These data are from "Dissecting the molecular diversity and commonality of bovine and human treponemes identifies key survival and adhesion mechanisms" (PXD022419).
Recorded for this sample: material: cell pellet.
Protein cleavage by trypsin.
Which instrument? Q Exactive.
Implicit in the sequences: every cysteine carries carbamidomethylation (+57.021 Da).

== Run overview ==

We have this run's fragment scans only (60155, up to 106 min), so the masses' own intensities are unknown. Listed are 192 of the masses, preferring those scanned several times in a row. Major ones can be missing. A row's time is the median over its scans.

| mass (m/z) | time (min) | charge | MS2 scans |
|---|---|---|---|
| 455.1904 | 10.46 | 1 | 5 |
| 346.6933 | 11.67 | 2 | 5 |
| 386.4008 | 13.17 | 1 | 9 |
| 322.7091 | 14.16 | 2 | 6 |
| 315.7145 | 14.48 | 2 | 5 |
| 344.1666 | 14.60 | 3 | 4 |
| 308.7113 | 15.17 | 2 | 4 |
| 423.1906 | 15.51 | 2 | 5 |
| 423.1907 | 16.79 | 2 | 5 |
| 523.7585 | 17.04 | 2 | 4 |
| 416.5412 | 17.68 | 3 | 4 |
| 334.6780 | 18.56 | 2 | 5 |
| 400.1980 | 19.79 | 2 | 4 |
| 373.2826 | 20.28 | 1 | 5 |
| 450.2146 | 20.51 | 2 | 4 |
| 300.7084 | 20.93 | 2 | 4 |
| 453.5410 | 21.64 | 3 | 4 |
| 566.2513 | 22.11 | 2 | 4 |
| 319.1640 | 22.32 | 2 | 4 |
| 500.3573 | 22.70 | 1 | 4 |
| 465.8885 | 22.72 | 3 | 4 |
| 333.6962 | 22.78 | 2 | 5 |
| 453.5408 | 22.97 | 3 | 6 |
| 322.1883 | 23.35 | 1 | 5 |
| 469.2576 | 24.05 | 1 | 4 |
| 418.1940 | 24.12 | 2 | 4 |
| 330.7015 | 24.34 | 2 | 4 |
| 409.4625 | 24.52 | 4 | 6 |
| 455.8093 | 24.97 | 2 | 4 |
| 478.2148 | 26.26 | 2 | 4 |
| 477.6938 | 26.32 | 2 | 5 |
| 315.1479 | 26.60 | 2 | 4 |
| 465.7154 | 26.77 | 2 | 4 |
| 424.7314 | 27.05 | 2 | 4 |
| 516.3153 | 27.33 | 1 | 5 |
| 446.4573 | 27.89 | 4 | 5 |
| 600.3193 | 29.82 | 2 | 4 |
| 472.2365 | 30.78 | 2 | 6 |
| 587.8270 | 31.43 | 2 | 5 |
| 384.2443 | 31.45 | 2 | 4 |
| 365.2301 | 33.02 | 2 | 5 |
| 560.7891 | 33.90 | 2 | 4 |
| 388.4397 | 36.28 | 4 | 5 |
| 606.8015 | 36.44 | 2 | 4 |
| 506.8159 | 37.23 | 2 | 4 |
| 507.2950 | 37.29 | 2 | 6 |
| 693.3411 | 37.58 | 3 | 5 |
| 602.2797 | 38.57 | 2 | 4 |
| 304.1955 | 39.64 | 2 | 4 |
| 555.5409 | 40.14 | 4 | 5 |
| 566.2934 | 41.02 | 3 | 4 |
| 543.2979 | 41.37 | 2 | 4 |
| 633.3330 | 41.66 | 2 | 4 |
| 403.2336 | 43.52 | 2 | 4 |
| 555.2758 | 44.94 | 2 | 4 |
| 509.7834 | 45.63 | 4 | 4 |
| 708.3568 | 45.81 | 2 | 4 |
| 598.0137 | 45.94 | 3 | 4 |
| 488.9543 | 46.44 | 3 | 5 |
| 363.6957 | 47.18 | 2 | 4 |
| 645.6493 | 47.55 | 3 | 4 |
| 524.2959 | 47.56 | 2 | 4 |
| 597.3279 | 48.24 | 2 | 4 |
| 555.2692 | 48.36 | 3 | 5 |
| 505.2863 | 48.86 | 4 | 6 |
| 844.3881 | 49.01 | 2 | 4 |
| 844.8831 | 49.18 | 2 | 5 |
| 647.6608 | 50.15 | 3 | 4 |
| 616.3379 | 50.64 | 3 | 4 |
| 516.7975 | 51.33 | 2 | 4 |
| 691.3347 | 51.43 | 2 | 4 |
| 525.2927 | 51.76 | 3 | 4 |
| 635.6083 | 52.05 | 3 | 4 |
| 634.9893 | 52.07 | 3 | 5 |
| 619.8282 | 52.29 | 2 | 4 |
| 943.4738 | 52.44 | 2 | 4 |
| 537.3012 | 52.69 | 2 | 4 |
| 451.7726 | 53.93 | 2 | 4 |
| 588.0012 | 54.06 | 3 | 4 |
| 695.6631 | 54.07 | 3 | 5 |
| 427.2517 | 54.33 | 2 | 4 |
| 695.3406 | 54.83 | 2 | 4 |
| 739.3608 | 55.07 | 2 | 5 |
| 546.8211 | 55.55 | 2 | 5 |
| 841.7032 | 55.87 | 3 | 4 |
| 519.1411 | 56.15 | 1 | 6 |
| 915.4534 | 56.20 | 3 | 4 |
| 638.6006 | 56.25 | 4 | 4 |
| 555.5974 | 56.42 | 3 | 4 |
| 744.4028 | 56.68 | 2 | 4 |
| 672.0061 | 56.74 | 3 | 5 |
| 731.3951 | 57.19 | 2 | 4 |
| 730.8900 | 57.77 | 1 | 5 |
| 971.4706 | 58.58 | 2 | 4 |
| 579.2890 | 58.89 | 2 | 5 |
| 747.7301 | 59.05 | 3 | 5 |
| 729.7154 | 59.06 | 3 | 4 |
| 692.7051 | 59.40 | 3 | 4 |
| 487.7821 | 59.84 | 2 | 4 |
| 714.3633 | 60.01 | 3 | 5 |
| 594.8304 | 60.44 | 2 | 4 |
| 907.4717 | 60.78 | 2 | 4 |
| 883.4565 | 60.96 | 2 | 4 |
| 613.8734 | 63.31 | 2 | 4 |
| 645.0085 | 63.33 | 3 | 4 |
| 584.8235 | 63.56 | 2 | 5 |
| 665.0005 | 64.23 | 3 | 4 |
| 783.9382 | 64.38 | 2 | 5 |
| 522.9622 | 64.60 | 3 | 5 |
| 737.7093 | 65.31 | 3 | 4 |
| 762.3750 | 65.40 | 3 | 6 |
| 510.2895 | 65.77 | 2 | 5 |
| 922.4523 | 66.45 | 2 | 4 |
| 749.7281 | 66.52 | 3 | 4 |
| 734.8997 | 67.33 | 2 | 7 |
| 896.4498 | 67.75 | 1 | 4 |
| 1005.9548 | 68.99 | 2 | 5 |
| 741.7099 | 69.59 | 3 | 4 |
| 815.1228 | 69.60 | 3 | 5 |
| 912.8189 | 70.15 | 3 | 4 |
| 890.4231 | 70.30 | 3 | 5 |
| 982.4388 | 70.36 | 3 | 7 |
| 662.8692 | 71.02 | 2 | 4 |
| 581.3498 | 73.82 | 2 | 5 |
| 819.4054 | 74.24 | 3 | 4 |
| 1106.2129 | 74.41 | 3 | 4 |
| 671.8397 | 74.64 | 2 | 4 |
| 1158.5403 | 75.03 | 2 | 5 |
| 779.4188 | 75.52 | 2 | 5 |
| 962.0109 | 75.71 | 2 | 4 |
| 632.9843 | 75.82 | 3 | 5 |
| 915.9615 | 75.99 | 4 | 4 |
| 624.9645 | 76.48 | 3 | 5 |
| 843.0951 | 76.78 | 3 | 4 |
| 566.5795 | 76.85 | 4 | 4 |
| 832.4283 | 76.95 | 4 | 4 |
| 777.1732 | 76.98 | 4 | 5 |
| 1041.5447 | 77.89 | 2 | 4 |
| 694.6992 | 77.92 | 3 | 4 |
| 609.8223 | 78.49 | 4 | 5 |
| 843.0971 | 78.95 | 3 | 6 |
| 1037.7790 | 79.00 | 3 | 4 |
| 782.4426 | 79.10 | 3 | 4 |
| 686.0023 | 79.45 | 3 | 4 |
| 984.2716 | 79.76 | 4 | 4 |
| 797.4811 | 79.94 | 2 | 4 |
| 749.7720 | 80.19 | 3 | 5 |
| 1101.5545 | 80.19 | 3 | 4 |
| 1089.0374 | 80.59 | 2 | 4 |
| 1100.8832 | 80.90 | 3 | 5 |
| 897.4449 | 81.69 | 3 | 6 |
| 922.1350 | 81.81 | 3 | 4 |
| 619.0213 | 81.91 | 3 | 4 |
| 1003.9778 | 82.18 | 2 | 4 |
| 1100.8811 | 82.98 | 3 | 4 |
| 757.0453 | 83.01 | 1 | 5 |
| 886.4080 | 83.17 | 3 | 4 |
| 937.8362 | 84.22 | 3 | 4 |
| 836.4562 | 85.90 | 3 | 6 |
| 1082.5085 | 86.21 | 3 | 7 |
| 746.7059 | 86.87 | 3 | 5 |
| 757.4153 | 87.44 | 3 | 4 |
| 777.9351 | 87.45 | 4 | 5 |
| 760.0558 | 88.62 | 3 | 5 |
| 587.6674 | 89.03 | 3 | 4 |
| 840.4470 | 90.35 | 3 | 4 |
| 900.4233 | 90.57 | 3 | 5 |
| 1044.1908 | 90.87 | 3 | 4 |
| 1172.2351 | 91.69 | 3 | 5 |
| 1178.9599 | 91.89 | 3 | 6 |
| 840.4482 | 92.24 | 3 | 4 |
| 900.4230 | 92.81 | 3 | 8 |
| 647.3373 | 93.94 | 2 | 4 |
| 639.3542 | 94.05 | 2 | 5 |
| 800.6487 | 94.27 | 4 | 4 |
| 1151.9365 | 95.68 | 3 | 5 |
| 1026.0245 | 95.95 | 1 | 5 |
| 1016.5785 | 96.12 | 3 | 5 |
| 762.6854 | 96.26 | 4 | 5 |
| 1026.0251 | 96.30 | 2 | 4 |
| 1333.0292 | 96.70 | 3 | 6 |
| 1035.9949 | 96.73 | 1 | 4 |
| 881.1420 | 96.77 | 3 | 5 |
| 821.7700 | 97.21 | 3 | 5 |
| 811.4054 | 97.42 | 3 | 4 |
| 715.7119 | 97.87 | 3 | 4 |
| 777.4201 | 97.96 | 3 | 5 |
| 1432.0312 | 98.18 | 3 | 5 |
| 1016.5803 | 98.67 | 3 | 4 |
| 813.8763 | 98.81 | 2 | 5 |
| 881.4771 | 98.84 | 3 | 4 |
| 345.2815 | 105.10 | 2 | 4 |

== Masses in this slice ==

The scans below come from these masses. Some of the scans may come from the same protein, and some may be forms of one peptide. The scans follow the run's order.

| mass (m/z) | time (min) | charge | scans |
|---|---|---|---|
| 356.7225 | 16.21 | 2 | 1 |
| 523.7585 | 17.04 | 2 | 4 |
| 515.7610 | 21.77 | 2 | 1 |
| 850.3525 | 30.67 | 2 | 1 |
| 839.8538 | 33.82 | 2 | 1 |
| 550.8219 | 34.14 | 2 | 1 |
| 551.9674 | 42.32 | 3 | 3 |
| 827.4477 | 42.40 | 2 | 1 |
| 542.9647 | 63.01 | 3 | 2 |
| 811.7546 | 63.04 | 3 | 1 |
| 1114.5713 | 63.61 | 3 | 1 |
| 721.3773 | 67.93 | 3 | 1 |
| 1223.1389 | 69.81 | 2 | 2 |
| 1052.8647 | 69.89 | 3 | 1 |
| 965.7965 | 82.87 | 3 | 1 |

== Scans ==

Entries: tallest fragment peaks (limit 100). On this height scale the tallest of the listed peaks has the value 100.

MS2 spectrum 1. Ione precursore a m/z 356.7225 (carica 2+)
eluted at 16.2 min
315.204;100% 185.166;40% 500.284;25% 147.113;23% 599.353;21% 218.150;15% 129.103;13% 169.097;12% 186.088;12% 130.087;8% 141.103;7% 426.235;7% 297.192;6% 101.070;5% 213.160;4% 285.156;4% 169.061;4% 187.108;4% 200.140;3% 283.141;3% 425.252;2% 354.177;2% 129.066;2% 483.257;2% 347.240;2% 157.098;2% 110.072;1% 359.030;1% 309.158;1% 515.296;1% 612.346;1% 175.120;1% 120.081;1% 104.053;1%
Suggested sequence: IVGQPAK
Probability correct: 99%
Other contenders: none found
Matched peaks: 101.070 imm. Q; 129.103 y1-H2O; 130.087 y1-NH3; 141.103 PA-CO internal; 147.113 y1; 157.098 VG internal; 169.097 PA internal; 185.166 a2; 186.088 GQ internal; 200.140 y2-H2O; 213.160 b2; 218.150 y2; 283.141 GQP internal; 285.156 VGQ internal; 297.192 y3-H2O; 315.204 y3; 354.177 GQPA internal; 425.252 y4-H2O; 426.235 y4-NH3; 483.257 y5-NH3; 500.284 y5; 599.353 y6

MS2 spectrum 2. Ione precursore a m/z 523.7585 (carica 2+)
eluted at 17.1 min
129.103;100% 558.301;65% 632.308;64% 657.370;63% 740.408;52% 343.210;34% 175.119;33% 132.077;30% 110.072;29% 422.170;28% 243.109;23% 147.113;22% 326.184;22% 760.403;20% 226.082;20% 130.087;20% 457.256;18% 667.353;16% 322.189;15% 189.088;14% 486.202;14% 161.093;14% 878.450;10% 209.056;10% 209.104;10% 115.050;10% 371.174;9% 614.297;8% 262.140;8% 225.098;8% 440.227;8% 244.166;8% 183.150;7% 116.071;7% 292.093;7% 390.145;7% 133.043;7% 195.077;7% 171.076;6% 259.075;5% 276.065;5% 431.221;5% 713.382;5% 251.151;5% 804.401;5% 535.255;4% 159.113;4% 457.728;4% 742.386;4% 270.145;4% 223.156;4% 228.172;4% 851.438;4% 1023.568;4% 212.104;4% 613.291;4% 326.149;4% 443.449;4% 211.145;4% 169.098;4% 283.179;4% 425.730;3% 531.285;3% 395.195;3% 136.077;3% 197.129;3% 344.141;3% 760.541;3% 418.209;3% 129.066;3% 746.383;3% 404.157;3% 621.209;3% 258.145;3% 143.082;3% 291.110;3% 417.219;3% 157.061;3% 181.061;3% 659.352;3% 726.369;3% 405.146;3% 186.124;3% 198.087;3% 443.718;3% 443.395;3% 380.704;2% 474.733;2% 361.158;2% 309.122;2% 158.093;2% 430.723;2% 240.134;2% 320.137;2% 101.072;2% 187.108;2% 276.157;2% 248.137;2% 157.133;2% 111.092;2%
Suggested sequence: NQM[Oxidation]VTNPAR
Probability correct: 99%
Other contenders: none found
Matched peaks: 101.072 imm. Q; 158.093 y1-NH3; 175.119 y1; 225.098 b2-H2O; 226.082 b2-NH3; 243.109 b2; 326.149 b3-CH4SO; 326.184 y3-NH3; 343.210 y3; 390.145 b3; 440.227 y4-NH3; 457.256 y4; 457.728 y8-H2O^2; 558.301 y5; 657.370 y6; 740.408 y7-CH4SO; 804.401 y7
Another precursor seems to contribute: TSVKPICDK [z=2] - 147.113 y1; 189.088 b2; 262.140 y2; 422.170 y3; 535.255 y4; 632.308 y5; 760.403 y6

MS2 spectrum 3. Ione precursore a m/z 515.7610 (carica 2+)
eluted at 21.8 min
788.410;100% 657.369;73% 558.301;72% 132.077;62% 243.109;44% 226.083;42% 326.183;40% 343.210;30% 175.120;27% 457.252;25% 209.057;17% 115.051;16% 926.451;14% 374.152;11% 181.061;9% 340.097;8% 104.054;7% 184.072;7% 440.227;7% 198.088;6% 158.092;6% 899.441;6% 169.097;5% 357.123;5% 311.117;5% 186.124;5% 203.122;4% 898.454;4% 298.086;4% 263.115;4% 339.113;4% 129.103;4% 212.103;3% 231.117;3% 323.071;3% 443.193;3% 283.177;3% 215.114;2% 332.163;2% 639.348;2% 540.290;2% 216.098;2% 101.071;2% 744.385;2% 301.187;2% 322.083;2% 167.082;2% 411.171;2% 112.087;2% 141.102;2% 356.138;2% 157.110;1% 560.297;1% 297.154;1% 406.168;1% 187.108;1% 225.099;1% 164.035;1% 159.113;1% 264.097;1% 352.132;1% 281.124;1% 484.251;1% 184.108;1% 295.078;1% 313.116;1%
Relative to scan 2, the neutral mass is about 16.00 Da lighter. Recurring here: that scan's b2, y1, y3, y4, y5 and y6. Shifted by that mass: scan 2's b3 to 374.152, y7 to 788.410.
Suggested sequence: NQMVTNPAR
Probability correct: 99%
Other contenders: none found
Matched peaks: 101.071 imm. Q; 104.054 imm. M; 112.087 imm. R-NH3; 141.102 PA-CO internal; 157.110 y1-H2O; 158.092 y1-NH3; 169.097 PA internal; 175.120 y1; 184.108 NP-CO internal; 198.088 TN-H2O internal; 203.122 MV-CO internal; 212.103 NP internal; 215.114 a2; 216.098 TN internal; 225.099 b2-H2O; 226.083 b2-NH3; 231.117 MV internal; 243.109 b2; 326.183 y3-NH3; 332.163 MVT internal; 343.210 y3; 356.138 b3-H2O; 357.123 b3-NH3; 374.152 b3; 440.227 y4-NH3; 457.252 y4; 540.290 y5-H2O; 558.301 y5; 657.369 y6; 788.410 y7; 898.454 y8-H2O; 899.441 y8-NH3

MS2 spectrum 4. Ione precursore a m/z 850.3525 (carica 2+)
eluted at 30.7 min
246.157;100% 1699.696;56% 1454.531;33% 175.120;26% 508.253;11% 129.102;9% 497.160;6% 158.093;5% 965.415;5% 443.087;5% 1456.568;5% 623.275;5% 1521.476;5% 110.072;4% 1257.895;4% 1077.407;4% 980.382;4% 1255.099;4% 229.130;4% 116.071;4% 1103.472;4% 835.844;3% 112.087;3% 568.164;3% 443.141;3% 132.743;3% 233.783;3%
Suggested sequence: STNGDTHLGGDDFDAR, carrying a sodium ion in place of a proton (+21.982 Da) at an undetermined site
Probability correct: 40%
Other contenders: none found
Matched peaks: 110.072 imm. H; 112.087 imm. R-NH3; 158.093 y1-NH3; 175.120 y1; 229.130 y2-NH3; 246.157 y2; 497.160 b5; 508.253 y4; 623.275 y5; 965.415 y9; 1077.407 b11; 1454.531 b14; 1699.696 prec

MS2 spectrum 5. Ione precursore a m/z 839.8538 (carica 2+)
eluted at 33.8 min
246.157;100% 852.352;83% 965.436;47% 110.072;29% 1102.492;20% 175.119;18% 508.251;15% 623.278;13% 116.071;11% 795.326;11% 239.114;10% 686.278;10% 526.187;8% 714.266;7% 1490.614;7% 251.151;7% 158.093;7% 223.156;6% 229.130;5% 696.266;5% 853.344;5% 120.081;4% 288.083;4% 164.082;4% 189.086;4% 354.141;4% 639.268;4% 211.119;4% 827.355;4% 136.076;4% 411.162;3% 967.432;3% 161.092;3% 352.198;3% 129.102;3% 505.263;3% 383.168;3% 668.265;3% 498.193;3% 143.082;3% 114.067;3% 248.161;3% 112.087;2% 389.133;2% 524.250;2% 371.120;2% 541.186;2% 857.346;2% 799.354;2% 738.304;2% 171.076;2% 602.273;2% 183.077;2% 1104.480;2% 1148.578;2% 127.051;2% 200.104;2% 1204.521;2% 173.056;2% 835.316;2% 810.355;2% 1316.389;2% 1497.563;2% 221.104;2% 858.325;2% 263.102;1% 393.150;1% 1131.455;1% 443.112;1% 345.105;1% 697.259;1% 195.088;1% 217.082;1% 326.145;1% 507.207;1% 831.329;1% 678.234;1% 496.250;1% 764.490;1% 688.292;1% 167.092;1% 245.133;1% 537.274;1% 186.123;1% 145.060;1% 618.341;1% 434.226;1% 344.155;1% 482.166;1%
Suggested sequence: STN[Deamidated]GDTHLGGDDFDAR
Probability correct: 98%
Other contenders: none found
Matched peaks: 110.072 imm. H; 112.087 imm. R-NH3; 120.081 imm. F; 145.060 N[Deamidated]G-CO internal; 158.093 y1-NH3; 161.092 a2; 171.076 b2-H2O; 173.056 N[Deamidated]G internal; 175.119 y1; 189.086 b2; 211.119 TH-CO internal; 217.082 TN[Deamidated] internal; 221.104 TH-H2O internal; 223.156 HL-CO internal; 229.130 y2-NH3; 239.114 TH internal; 246.157 y2; 251.151 HL internal; 263.102 DF internal; 288.083 N[Deamidated]GD internal; 344.155 y3-NH3; 345.105 GGDD internal; 352.198 THL internal; 354.141 DTH internal; 389.133 TN[Deamidated]GD internal; 411.162 GDTH internal; 508.251 y4; 602.273 y11^2; 623.278 y5; 686.278 a7; 688.292 y13^2; 696.266 b7-H2O; 714.266 b7; 738.304 y6; 795.326 y7; 799.354 a8; 827.355 b8; 831.329 prec-NH3^2; 835.316 y8-NH3; 852.352 y8; 965.436 y9; 1102.492 y10; 1490.614 y14

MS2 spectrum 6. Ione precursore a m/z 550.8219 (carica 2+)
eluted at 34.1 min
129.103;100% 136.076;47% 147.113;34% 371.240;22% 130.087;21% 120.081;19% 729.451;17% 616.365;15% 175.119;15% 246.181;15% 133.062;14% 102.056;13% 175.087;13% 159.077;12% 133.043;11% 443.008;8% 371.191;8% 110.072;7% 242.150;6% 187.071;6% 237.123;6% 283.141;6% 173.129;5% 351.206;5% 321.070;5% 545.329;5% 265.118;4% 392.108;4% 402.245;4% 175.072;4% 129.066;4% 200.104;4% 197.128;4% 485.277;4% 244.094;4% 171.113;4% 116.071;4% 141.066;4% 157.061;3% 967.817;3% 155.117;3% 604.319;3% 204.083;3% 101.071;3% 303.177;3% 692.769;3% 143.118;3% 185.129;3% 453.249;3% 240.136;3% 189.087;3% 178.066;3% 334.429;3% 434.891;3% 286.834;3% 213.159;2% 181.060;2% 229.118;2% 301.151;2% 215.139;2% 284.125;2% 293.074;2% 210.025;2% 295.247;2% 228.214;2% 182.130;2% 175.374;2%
Suggested sequence: DAGKIAGLEVK
Probability correct: 99%
Other contenders: none found
Matched peaks: 102.056 imm. E; 129.103 y1-H2O; 130.087 y1-NH3; 147.113 y1; 159.077 a2; 187.071 b2; 242.150 IAG internal; 244.094 b3; 246.181 y2; 371.191 AGLE internal; 485.277 b5; 545.329 y5; 616.365 y6; 729.451 y7

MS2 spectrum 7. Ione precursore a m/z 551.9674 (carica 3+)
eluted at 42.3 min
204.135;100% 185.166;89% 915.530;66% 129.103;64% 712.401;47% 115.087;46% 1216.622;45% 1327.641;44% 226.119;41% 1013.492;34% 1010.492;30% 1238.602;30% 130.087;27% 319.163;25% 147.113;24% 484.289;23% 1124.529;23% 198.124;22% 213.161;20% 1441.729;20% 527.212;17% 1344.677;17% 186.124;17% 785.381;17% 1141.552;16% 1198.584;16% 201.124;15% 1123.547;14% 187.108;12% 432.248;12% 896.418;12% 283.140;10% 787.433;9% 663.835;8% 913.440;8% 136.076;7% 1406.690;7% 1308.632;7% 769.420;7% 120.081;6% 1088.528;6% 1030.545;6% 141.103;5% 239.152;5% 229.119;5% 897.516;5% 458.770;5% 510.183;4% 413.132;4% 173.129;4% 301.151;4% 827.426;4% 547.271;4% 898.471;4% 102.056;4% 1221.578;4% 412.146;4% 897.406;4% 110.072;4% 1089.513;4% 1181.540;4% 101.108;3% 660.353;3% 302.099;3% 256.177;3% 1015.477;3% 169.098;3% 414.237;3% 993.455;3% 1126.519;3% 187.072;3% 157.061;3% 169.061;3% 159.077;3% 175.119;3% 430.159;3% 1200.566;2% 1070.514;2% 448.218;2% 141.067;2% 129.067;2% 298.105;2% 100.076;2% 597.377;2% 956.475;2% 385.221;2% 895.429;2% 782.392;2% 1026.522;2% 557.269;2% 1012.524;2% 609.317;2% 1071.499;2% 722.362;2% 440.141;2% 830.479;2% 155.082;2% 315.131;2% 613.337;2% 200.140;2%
Suggested sequence: IVPQGEDVRIDIDGK
Probability correct: 99%
Other contenders: none found
Matched peaks: 101.108 imm. K; 102.056 imm. E; 129.103 y1-H2O; 130.087 y1-NH3; 147.113 y1; 159.077 GE-CO internal; 169.061 GE-H2O internal; 185.166 a2; 186.124 y2-H2O; 187.072 GE internal; 187.108 y2-NH3; 198.124 PQ-CO internal; 201.124 ID-CO internal; 204.135 y2; 213.161 b2; 226.119 PQ internal; 229.119 ID internal; 256.177 VR internal; 283.140 PQG internal; 301.151 y3-H2O; 302.099 GED internal; 315.131 QGE internal; 319.163 y3; 385.221 RID internal; 414.237 y4-H2O; 430.159 QGED internal; 432.248 y4; 484.289 DVRI internal; 527.212 PQGED internal; 547.271 y5; 660.353 y6; 663.835 y12-H2O^2; 897.516 y8-H2O; 915.530 y8; 1030.545 y9; 1216.622 y11; 1327.641 y12-NH3; 1344.677 y12; 1441.729 y13

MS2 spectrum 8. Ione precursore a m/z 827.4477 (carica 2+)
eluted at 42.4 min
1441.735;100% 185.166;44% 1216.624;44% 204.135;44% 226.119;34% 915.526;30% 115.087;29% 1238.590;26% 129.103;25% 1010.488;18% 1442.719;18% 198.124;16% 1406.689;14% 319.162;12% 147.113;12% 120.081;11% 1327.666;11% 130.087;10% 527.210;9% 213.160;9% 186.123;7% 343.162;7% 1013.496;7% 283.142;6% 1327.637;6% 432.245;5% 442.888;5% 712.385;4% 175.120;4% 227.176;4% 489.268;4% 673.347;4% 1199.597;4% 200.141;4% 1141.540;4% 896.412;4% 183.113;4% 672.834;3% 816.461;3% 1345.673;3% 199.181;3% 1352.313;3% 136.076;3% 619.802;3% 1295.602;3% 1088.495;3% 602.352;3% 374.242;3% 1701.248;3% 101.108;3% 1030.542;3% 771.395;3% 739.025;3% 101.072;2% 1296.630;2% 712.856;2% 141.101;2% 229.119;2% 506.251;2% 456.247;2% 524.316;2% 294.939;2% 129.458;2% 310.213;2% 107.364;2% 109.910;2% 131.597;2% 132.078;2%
Same neutral mass as scan 7, at another charge and at about the same time. The peaks in common include that scan's y1, y2, y3, y4, y8, y9, y11 and y13.
Suggested sequence: IVPQGEDVRIDIDGK
Probability correct: 99%
Other contenders: none found
Matched peaks: 101.072 imm. Q; 101.108 imm. K; 129.103 y1-H2O; 130.087 y1-NH3; 147.113 y1; 185.166 a2; 186.123 y2-H2O; 198.124 PQ-CO internal; 204.135 y2; 213.160 b2; 226.119 PQ internal; 229.119 ID internal; 283.142 PQG internal; 310.213 b3; 319.162 y3; 432.245 y4; 527.210 PQGED internal; 672.834 y12^2; 712.856 y13-NH3^2; 816.461 y7; 915.526 y8; 1030.542 y9; 1199.597 y11-NH3; 1216.624 y11; 1327.637 y12-NH3; 1441.735 y13

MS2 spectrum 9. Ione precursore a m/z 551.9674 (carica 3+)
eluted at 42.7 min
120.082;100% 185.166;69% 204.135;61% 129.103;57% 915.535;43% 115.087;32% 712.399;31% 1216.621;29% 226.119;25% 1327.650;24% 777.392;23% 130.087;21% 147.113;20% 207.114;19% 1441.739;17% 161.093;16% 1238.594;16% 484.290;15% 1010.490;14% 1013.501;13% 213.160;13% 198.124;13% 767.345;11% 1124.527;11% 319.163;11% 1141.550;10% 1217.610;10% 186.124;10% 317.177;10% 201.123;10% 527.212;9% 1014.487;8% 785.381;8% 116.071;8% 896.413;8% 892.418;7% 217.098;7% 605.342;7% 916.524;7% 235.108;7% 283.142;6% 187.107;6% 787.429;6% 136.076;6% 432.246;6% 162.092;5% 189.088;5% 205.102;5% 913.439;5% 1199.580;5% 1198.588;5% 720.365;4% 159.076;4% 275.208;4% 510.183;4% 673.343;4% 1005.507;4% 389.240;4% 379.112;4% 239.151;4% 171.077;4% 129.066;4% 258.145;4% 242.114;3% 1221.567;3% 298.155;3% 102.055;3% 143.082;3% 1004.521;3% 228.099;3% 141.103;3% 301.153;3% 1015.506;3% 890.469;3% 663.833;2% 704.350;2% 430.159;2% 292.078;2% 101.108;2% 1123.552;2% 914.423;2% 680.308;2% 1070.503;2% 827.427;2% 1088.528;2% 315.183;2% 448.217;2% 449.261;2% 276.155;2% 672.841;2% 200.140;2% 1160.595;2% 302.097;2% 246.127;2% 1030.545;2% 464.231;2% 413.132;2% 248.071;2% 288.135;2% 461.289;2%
The same precursor as scan 7 and at about the same time. Recurring here: that scan's y1, y2, y3, y4, y8, y9, y11 and y13.
Suggested sequence: IVPQGEDVRIDIDGK
Probability correct: 99%
Other contenders: none found
Matched peaks: 101.108 imm. K; 102.055 imm. E; 129.103 y1-H2O; 130.087 y1-NH3; 147.113 y1; 185.166 a2; 186.124 y2-H2O; 187.107 y2-NH3; 204.135 y2; 213.160 b2; 283.142 PQG internal; 301.153 y3-H2O; 302.097 GED internal; 319.163 y3; 430.159 QGED internal; 432.246 y4; 449.261 y8-H2O^2; 484.290 DVRI internal; 527.212 PQGED internal; 663.833 y12-H2O^2; 672.841 y12^2; 915.535 y8; 1030.545 y9; 1199.580 y11-NH3; 1216.621 y11; 1327.650 y12-NH3; 1441.739 y13

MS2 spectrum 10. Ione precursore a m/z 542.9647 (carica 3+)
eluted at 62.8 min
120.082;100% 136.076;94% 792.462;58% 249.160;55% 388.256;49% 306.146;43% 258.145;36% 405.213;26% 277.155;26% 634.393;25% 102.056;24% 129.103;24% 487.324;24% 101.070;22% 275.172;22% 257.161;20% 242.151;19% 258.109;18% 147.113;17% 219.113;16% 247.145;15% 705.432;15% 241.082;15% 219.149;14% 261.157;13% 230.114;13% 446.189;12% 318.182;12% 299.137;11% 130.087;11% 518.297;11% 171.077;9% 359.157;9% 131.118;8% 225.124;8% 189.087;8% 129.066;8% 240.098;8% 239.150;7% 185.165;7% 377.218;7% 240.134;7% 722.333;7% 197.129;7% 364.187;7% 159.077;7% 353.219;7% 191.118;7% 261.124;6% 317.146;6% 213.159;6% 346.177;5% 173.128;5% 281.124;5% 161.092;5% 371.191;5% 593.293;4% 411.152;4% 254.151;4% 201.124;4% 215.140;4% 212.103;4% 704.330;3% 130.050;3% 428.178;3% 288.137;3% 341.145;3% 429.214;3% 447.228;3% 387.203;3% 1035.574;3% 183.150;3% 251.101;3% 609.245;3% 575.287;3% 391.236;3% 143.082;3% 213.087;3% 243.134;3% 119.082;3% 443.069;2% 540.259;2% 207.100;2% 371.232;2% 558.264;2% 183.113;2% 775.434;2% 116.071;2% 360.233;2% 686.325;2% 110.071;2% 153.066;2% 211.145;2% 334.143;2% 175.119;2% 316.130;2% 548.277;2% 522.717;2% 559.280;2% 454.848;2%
Suggested sequence: LYSTQEISAFVLQK
Probability correct: 99%
Other contenders: none found
Matched peaks: 101.070 imm. Q; 102.056 imm. E; 120.082 imm. F; 129.103 y1-H2O; 130.087 y1-NH3; 136.076 imm. Y; 147.113 y1; 159.077 SA internal; 161.092 ST-CO internal; 171.077 ST-H2O internal; 173.128 IS-CO internal; 183.113 IS-H2O internal; 185.165 VL-CO internal; 189.087 ST internal; 191.118 AF-CO internal; 201.124 IS internal; 212.103 TQ-H2O internal; 213.159 VL internal; 215.140 EI-CO internal; 219.113 AF internal; 219.149 FV-CO internal; 225.124 EI-H2O internal; 230.114 TQ internal; 240.098 QE-H2O internal; 242.151 LQ internal; 243.134 EI internal; 247.145 FV internal; 249.160 a2; 251.101 YS internal; 257.161 y2-H2O; 258.109 QE internal; 258.145 y2-NH3; 275.172 y2; 277.155 b2; 288.137 SAF-H2O internal; 299.137 STQ-H2O internal; 306.146 SAF internal; 317.146 STQ internal; 318.182 AFV internal; 341.145 TQE-H2O internal; 346.177 b3-H2O; 353.219 y6^2; 359.157 TQE internal; 364.187 b3; 371.191 QEI internal; 371.232 y3-NH3; 388.256 y3; 405.213 SAFV internal; 446.189 STQE internal; 447.228 b4-H2O; 487.324 y4; 575.287 b5-H2O; 593.293 b5; 634.393 y5; 704.330 b6-H2O; 705.432 y6; 722.333 b6; 775.434 y7-NH3; 792.462 y7

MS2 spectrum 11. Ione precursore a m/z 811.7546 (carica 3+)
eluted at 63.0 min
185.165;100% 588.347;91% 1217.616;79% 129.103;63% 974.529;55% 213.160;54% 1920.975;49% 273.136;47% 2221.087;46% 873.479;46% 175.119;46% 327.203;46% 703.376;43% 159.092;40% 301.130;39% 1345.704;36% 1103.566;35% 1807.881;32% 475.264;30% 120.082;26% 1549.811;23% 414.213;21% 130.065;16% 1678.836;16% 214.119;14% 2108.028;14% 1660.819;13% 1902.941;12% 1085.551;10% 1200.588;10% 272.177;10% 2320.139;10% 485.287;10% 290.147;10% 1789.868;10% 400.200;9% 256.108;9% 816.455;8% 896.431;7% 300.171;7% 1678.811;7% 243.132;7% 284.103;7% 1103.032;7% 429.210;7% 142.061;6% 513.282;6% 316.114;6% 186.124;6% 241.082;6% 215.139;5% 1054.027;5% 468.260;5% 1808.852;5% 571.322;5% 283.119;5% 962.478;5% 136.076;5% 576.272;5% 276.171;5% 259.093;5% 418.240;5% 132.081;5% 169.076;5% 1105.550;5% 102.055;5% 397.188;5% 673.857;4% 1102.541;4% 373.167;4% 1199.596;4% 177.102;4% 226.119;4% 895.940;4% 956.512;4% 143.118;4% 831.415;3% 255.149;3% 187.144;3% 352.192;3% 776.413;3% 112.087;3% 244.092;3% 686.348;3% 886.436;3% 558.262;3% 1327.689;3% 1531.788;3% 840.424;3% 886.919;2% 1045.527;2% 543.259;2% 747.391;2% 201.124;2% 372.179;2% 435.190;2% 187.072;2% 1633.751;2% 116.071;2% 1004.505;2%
Suggested sequence: IVNWLEEGFKNETGIDLGKDR
Probability correct: 99%
Other contenders: none found
Matched peaks: 102.055 imm. E; 112.087 imm. R-NH3; 120.082 imm. F; 159.092 imm. W; 175.119 y1; 185.165 a2; 186.124 GK internal; 187.072 EG internal; 213.160 b2; 214.119 VN internal; 215.139 LE-CO internal; 241.082 EE-H2O internal; 243.132 LE internal; 244.092 NE internal; 259.093 EE internal; 272.177 WL-CO internal; 273.136 NW-CO internal; 276.171 FK internal; 290.147 y2; 300.171 WL internal; 301.130 NW internal; 316.114 EEG internal; 327.203 b3; 352.192 y6^2; 372.179 LEE internal; 400.200 VNW internal; 414.213 NWL internal; 418.240 y3; 475.264 y4; 485.287 a4; 513.282 b4; 543.259 NWLE internal; 571.322 y5-NH3; 588.347 y5; 686.348 y6-NH3; 703.376 y6; 816.455 y7; 831.415 y15-NH3^2; 873.479 y8; 895.940 y16-NH3^2; 956.512 y9-H2O; 974.529 y9; 1045.527 y18-NH3^2; 1054.027 y18^2; 1085.551 y10-H2O; 1102.541 y19-NH3^2; 1103.566 y10; 1200.588 y11-NH3; 1217.616 y11; 1327.689 y12-H2O; 1345.704 y12; 1531.788 y14-H2O; 1549.811 y14; 1660.819 y15-H2O; 1678.836 y15; 1789.868 y16-H2O; 1807.881 y16; 1902.941 y17-H2O; 1920.975 y17; 2221.087 y19; 2320.139 y20

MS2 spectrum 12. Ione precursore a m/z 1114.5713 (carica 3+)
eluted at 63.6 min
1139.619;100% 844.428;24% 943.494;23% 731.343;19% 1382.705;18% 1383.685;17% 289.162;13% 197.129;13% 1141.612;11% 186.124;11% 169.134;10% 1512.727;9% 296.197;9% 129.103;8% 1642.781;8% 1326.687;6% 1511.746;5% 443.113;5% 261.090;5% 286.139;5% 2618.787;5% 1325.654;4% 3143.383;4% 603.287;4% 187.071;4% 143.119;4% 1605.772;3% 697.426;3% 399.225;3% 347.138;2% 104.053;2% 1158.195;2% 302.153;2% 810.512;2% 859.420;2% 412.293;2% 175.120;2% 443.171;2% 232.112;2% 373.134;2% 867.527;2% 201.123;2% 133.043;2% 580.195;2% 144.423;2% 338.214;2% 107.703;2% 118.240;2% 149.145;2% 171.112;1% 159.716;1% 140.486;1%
Suggested sequence: GKIIGIDLGTTNSCVAVMEGGEPVVIQNAEGGR
Probability correct: 90%
Other contenders: none found
Matched peaks: 104.053 imm. M; 133.043 imm. C(cam); 143.119 IG-CO internal; 169.134 PV-CO internal; 171.112 IG internal; 175.120 y1; 186.124 b2; 187.071 EG internal; 197.129 PV internal; 261.090 ME internal; 286.139 GID internal; 289.162 y3; 296.197 PVV internal; 302.153 AVM internal; 347.138 SCV internal; 373.134 EGGE internal; 399.225 IGID internal; 412.293 b4; 603.287 y6; 697.426 b7; 731.343 y7; 810.512 b8; 844.428 y8; 867.527 b9; 943.494 y9; 1139.619 y11; 1382.705 y14; 1511.746 y15; 1642.781 y16

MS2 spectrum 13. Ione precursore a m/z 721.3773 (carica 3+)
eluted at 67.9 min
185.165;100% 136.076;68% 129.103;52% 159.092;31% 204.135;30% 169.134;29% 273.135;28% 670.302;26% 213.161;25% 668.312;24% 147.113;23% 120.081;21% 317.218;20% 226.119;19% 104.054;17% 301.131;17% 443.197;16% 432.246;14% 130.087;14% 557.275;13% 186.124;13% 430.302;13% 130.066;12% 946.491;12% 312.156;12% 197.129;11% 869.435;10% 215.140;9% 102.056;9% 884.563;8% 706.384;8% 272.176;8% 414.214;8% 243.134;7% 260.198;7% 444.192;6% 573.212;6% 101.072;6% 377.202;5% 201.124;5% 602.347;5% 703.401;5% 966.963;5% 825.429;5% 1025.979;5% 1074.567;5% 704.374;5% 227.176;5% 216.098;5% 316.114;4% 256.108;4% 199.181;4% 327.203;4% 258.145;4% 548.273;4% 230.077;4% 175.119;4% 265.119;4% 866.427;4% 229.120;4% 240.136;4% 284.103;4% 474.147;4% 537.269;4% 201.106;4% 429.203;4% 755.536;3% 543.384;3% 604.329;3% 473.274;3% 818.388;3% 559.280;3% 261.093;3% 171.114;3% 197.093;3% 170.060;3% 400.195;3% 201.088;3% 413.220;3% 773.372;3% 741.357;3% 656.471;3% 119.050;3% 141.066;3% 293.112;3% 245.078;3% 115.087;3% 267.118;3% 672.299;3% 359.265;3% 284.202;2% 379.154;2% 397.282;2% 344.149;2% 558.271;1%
Compared with scan 11, the neutral mass is about 271.13 Da lighter. The peaks in common include scan 11's b2 and b3. Moved by the same mass: scan 11's y3 to 147.113 (y1 here), y4 to 204.135 (y2 here), y5 to 317.218 (y3 here), y6 to 432.246 (y4 here), y8 to 602.347 (y6 here).
Suggested sequence: IVNWLEEGFKNETGIDLGK
Probability correct: 99%
Other contenders: none found
Matched peaks: 102.056 imm. E; 120.081 imm. F; 129.103 y1-H2O; 130.087 y1-NH3; 147.113 y1; 159.092 imm. W; 185.165 a2; 186.124 y2-H2O; 204.135 y2; 213.161 b2; 316.114 EEG internal; 317.218 y3; 327.203 b3; 414.214 NWL internal; 432.246 y4; 602.347 y6; 703.401 y7; 825.429 y15^2; 946.491 y9; 966.963 y17-NH3^2
Another precursor seems to contribute: IVDNDEVLLAVLK [z=2] - 260.198 y2; 359.265 y3; 430.302 y4; 543.384 y5; 656.471 y6; 755.536 y7

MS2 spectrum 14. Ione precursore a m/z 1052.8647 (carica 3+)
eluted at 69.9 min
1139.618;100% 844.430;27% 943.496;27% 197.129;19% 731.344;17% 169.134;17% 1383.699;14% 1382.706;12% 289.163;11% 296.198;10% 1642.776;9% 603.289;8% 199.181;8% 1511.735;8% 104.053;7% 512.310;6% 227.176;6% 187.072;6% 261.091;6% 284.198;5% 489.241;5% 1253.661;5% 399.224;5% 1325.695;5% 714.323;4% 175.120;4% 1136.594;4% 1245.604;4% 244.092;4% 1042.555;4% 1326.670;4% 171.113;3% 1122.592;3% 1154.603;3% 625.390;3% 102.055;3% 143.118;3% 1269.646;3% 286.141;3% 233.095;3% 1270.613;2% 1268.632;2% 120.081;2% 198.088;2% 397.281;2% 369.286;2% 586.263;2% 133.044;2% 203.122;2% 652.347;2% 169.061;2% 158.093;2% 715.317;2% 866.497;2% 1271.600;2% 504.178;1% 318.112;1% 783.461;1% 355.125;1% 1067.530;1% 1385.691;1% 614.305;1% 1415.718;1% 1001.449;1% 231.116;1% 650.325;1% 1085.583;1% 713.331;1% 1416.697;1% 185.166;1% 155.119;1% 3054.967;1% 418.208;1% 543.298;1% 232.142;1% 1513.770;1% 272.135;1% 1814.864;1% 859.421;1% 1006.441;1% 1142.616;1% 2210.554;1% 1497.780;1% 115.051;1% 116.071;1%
Relative to scan 12, this peptide measures about 185.12 Da lighter. Recurring here: scan 12's y6, y7, y8, y9, y11, y14, y15 and y16. Moved by the same mass: that scan's b4 to 227.176 (b2 here), b7 to 512.310 (b5 here), b8 to 625.390 (b6 here).
Suggested sequence: IIGIDLGTTNSCVAVMEGGEPVVIQNAEGGR
Probability correct: 99%
Other contenders: none found
Matched peaks: 102.055 imm. E; 104.053 imm. M; 115.051 GG internal; 133.044 imm. C(cam); 143.118 IG-CO internal; 158.093 y1-NH3; 169.061 EG-H2O internal; 169.134 PV-CO internal; 171.113 IG internal; 175.120 y1; 187.072 EG internal; 197.129 PV internal; 199.181 a2; 203.122 VM-CO internal; 227.176 b2; 231.116 VM internal; 232.142 y2; 233.095 ME-CO internal; 244.092 EGG internal; 261.091 ME internal; 272.135 y3-NH3; 284.198 b3; 286.141 GID internal; 289.163 y3; 296.198 PVV internal; 318.112 MEG internal; 369.286 a4; 397.281 b4; 399.224 IGID internal; 418.208 y4; 489.241 y5; 512.310 b5; 586.263 y6-NH3; 603.289 y6; 625.390 b6; 713.331 y7-H2O; 714.323 y7-NH3; 731.344 y7; 783.461 b8; 844.430 y8; 866.497 b9-H2O; 943.496 y9; 1042.555 y10; 1085.583 b11; 1122.592 y11-NH3; 1139.618 y11; 1245.604 b12; 1325.695 y13; 1326.670 b13-H2O; 1382.706 y14; 1383.699 y14 isotope; 1415.718 b14; 1497.780 b15-NH3; 1511.735 y15; 1642.776 y16; 1814.864 b18-NH3

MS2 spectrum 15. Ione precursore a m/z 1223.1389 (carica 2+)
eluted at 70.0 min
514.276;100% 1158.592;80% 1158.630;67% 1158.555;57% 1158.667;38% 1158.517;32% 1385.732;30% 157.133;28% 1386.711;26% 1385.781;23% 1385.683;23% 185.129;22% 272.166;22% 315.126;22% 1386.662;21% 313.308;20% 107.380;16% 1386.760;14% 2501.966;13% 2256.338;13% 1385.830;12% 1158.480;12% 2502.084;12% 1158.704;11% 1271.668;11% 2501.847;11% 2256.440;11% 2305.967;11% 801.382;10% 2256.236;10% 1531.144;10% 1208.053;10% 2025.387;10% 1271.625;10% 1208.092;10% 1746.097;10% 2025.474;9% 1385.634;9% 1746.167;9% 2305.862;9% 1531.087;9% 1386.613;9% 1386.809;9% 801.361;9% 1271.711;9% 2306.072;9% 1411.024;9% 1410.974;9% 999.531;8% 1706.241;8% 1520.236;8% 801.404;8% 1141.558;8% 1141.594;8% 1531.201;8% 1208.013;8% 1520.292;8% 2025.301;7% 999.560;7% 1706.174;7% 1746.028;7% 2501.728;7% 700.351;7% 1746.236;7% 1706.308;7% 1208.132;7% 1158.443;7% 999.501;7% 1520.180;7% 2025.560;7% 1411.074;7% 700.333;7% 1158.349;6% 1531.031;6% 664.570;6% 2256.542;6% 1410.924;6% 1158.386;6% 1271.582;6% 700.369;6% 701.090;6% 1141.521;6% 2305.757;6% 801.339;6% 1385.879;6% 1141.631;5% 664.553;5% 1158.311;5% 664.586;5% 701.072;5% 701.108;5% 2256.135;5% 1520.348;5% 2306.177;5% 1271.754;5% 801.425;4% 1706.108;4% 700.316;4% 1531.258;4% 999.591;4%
Suggested sequence: IALSSSASTEINLPFITADANGPR
Probability correct: 90%
Other contenders: none found
Matched peaks: 157.133 a2; 185.129 b2; 514.276 y5; 700.333 y7; 801.382 y8; 1141.558 y11-NH3; 1158.592 y11; 1271.668 y12; 1385.732 y13

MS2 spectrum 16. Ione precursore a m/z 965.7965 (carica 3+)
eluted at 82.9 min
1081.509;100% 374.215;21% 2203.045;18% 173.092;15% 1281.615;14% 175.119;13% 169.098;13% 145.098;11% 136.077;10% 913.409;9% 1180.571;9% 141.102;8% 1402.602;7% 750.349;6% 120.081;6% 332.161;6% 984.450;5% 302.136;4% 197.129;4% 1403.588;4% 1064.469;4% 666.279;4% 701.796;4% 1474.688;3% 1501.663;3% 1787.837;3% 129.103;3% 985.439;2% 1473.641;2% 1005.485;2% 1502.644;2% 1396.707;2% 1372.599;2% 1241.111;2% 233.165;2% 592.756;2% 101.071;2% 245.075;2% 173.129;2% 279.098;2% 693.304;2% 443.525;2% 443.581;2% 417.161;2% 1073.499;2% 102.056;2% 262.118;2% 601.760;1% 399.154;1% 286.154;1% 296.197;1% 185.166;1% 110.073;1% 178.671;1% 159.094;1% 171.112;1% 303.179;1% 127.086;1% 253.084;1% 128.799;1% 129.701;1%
Suggested sequence: TAEDYLGETVTEAVITVPAYFNDAQR with a sodium ion in place of a proton (+21.982 Da) (unlocalised)
Probability correct: 90%
Other contenders: none found
Matched peaks: 101.071 imm. Q; 102.056 imm. E; 120.081 imm. F; 136.077 imm. Y; 141.102 PA-CO internal; 145.098 a2; 169.098 PA internal; 171.112 LG internal; 173.092 b2; 175.119 y1; 197.129 VP internal; 245.075 ED internal; 262.118 FN internal; 279.098 DY internal; 286.154 y2-NH3; 302.136 b3; 303.179 y2; 332.161 PAY internal; 374.215 y3; 399.154 b4-H2O; 417.161 b4; 693.304 b6; 750.349 y6; 913.409 y7; 984.450 y8; 1064.469 y9-NH3; 1081.509 y9; 1180.571 y10; 1281.615 y11; 1402.602 b13; 1501.663 b14; 2203.045 y20

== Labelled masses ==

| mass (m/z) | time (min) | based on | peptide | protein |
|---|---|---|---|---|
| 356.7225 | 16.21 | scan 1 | IVGQPAK | dnaK |
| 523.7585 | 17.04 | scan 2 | NQM[Oxidation]VTNPAR | dnaK |
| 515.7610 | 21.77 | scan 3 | NQMVTNPAR | dnaK |
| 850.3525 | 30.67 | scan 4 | STNGDTHLGGDDFDAR with a sodium ion in place of a proton (+21.982 Da); the site is not settled (only a guess) | dnaK, if the peptide is right |
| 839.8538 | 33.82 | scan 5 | STN[Deamidated]GDTHLGGDDFDAR | dnaK |
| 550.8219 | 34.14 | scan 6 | DAGKIAGLEVK | dnaK |
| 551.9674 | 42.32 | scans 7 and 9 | IVPQGEDVRIDIDGK | dnaK |
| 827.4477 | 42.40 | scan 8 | IVPQGEDVRIDIDGK | dnaK |
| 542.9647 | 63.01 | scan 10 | LYSTQEISAFVLQK | dnaK |
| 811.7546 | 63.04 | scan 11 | IVNWLEEGFKNETGIDLGKDR | dnaK |
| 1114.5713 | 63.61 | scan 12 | GKIIGIDLGTTNSCVAVMEGGEPVVIQNAEGGR | dnaK |
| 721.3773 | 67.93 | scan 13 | IVNWLEEGFKNETGIDLGK | dnaK |
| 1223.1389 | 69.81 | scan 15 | IALSSSASTEINLPFITADANGPR | dnaK |
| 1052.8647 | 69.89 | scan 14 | IIGIDLGTTNSCVAVMEGGEPVVIQNAEGGR | dnaK |
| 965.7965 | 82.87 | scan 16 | TAEDYLGETVTEAVITVPAYFNDAQR and a sodium ion in place of a proton (+21.982 Da), position not fixed by the fragments | dnaK |

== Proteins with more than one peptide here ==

- Scans 1, 2, 3, 5, 6, 7, 8, 9, 10, 11, 12, 13, 14, 15 and 16: 12 peptides of Chaperone protein DnaK (dnaK, A0A0B7GVT9, Treponema phagedenis). These scans cover residues 2-34, 49-64, 91-119, 123-148, 153-163, 214-250 and 265-288 of its 637 residues. Scan 4 may belong here too.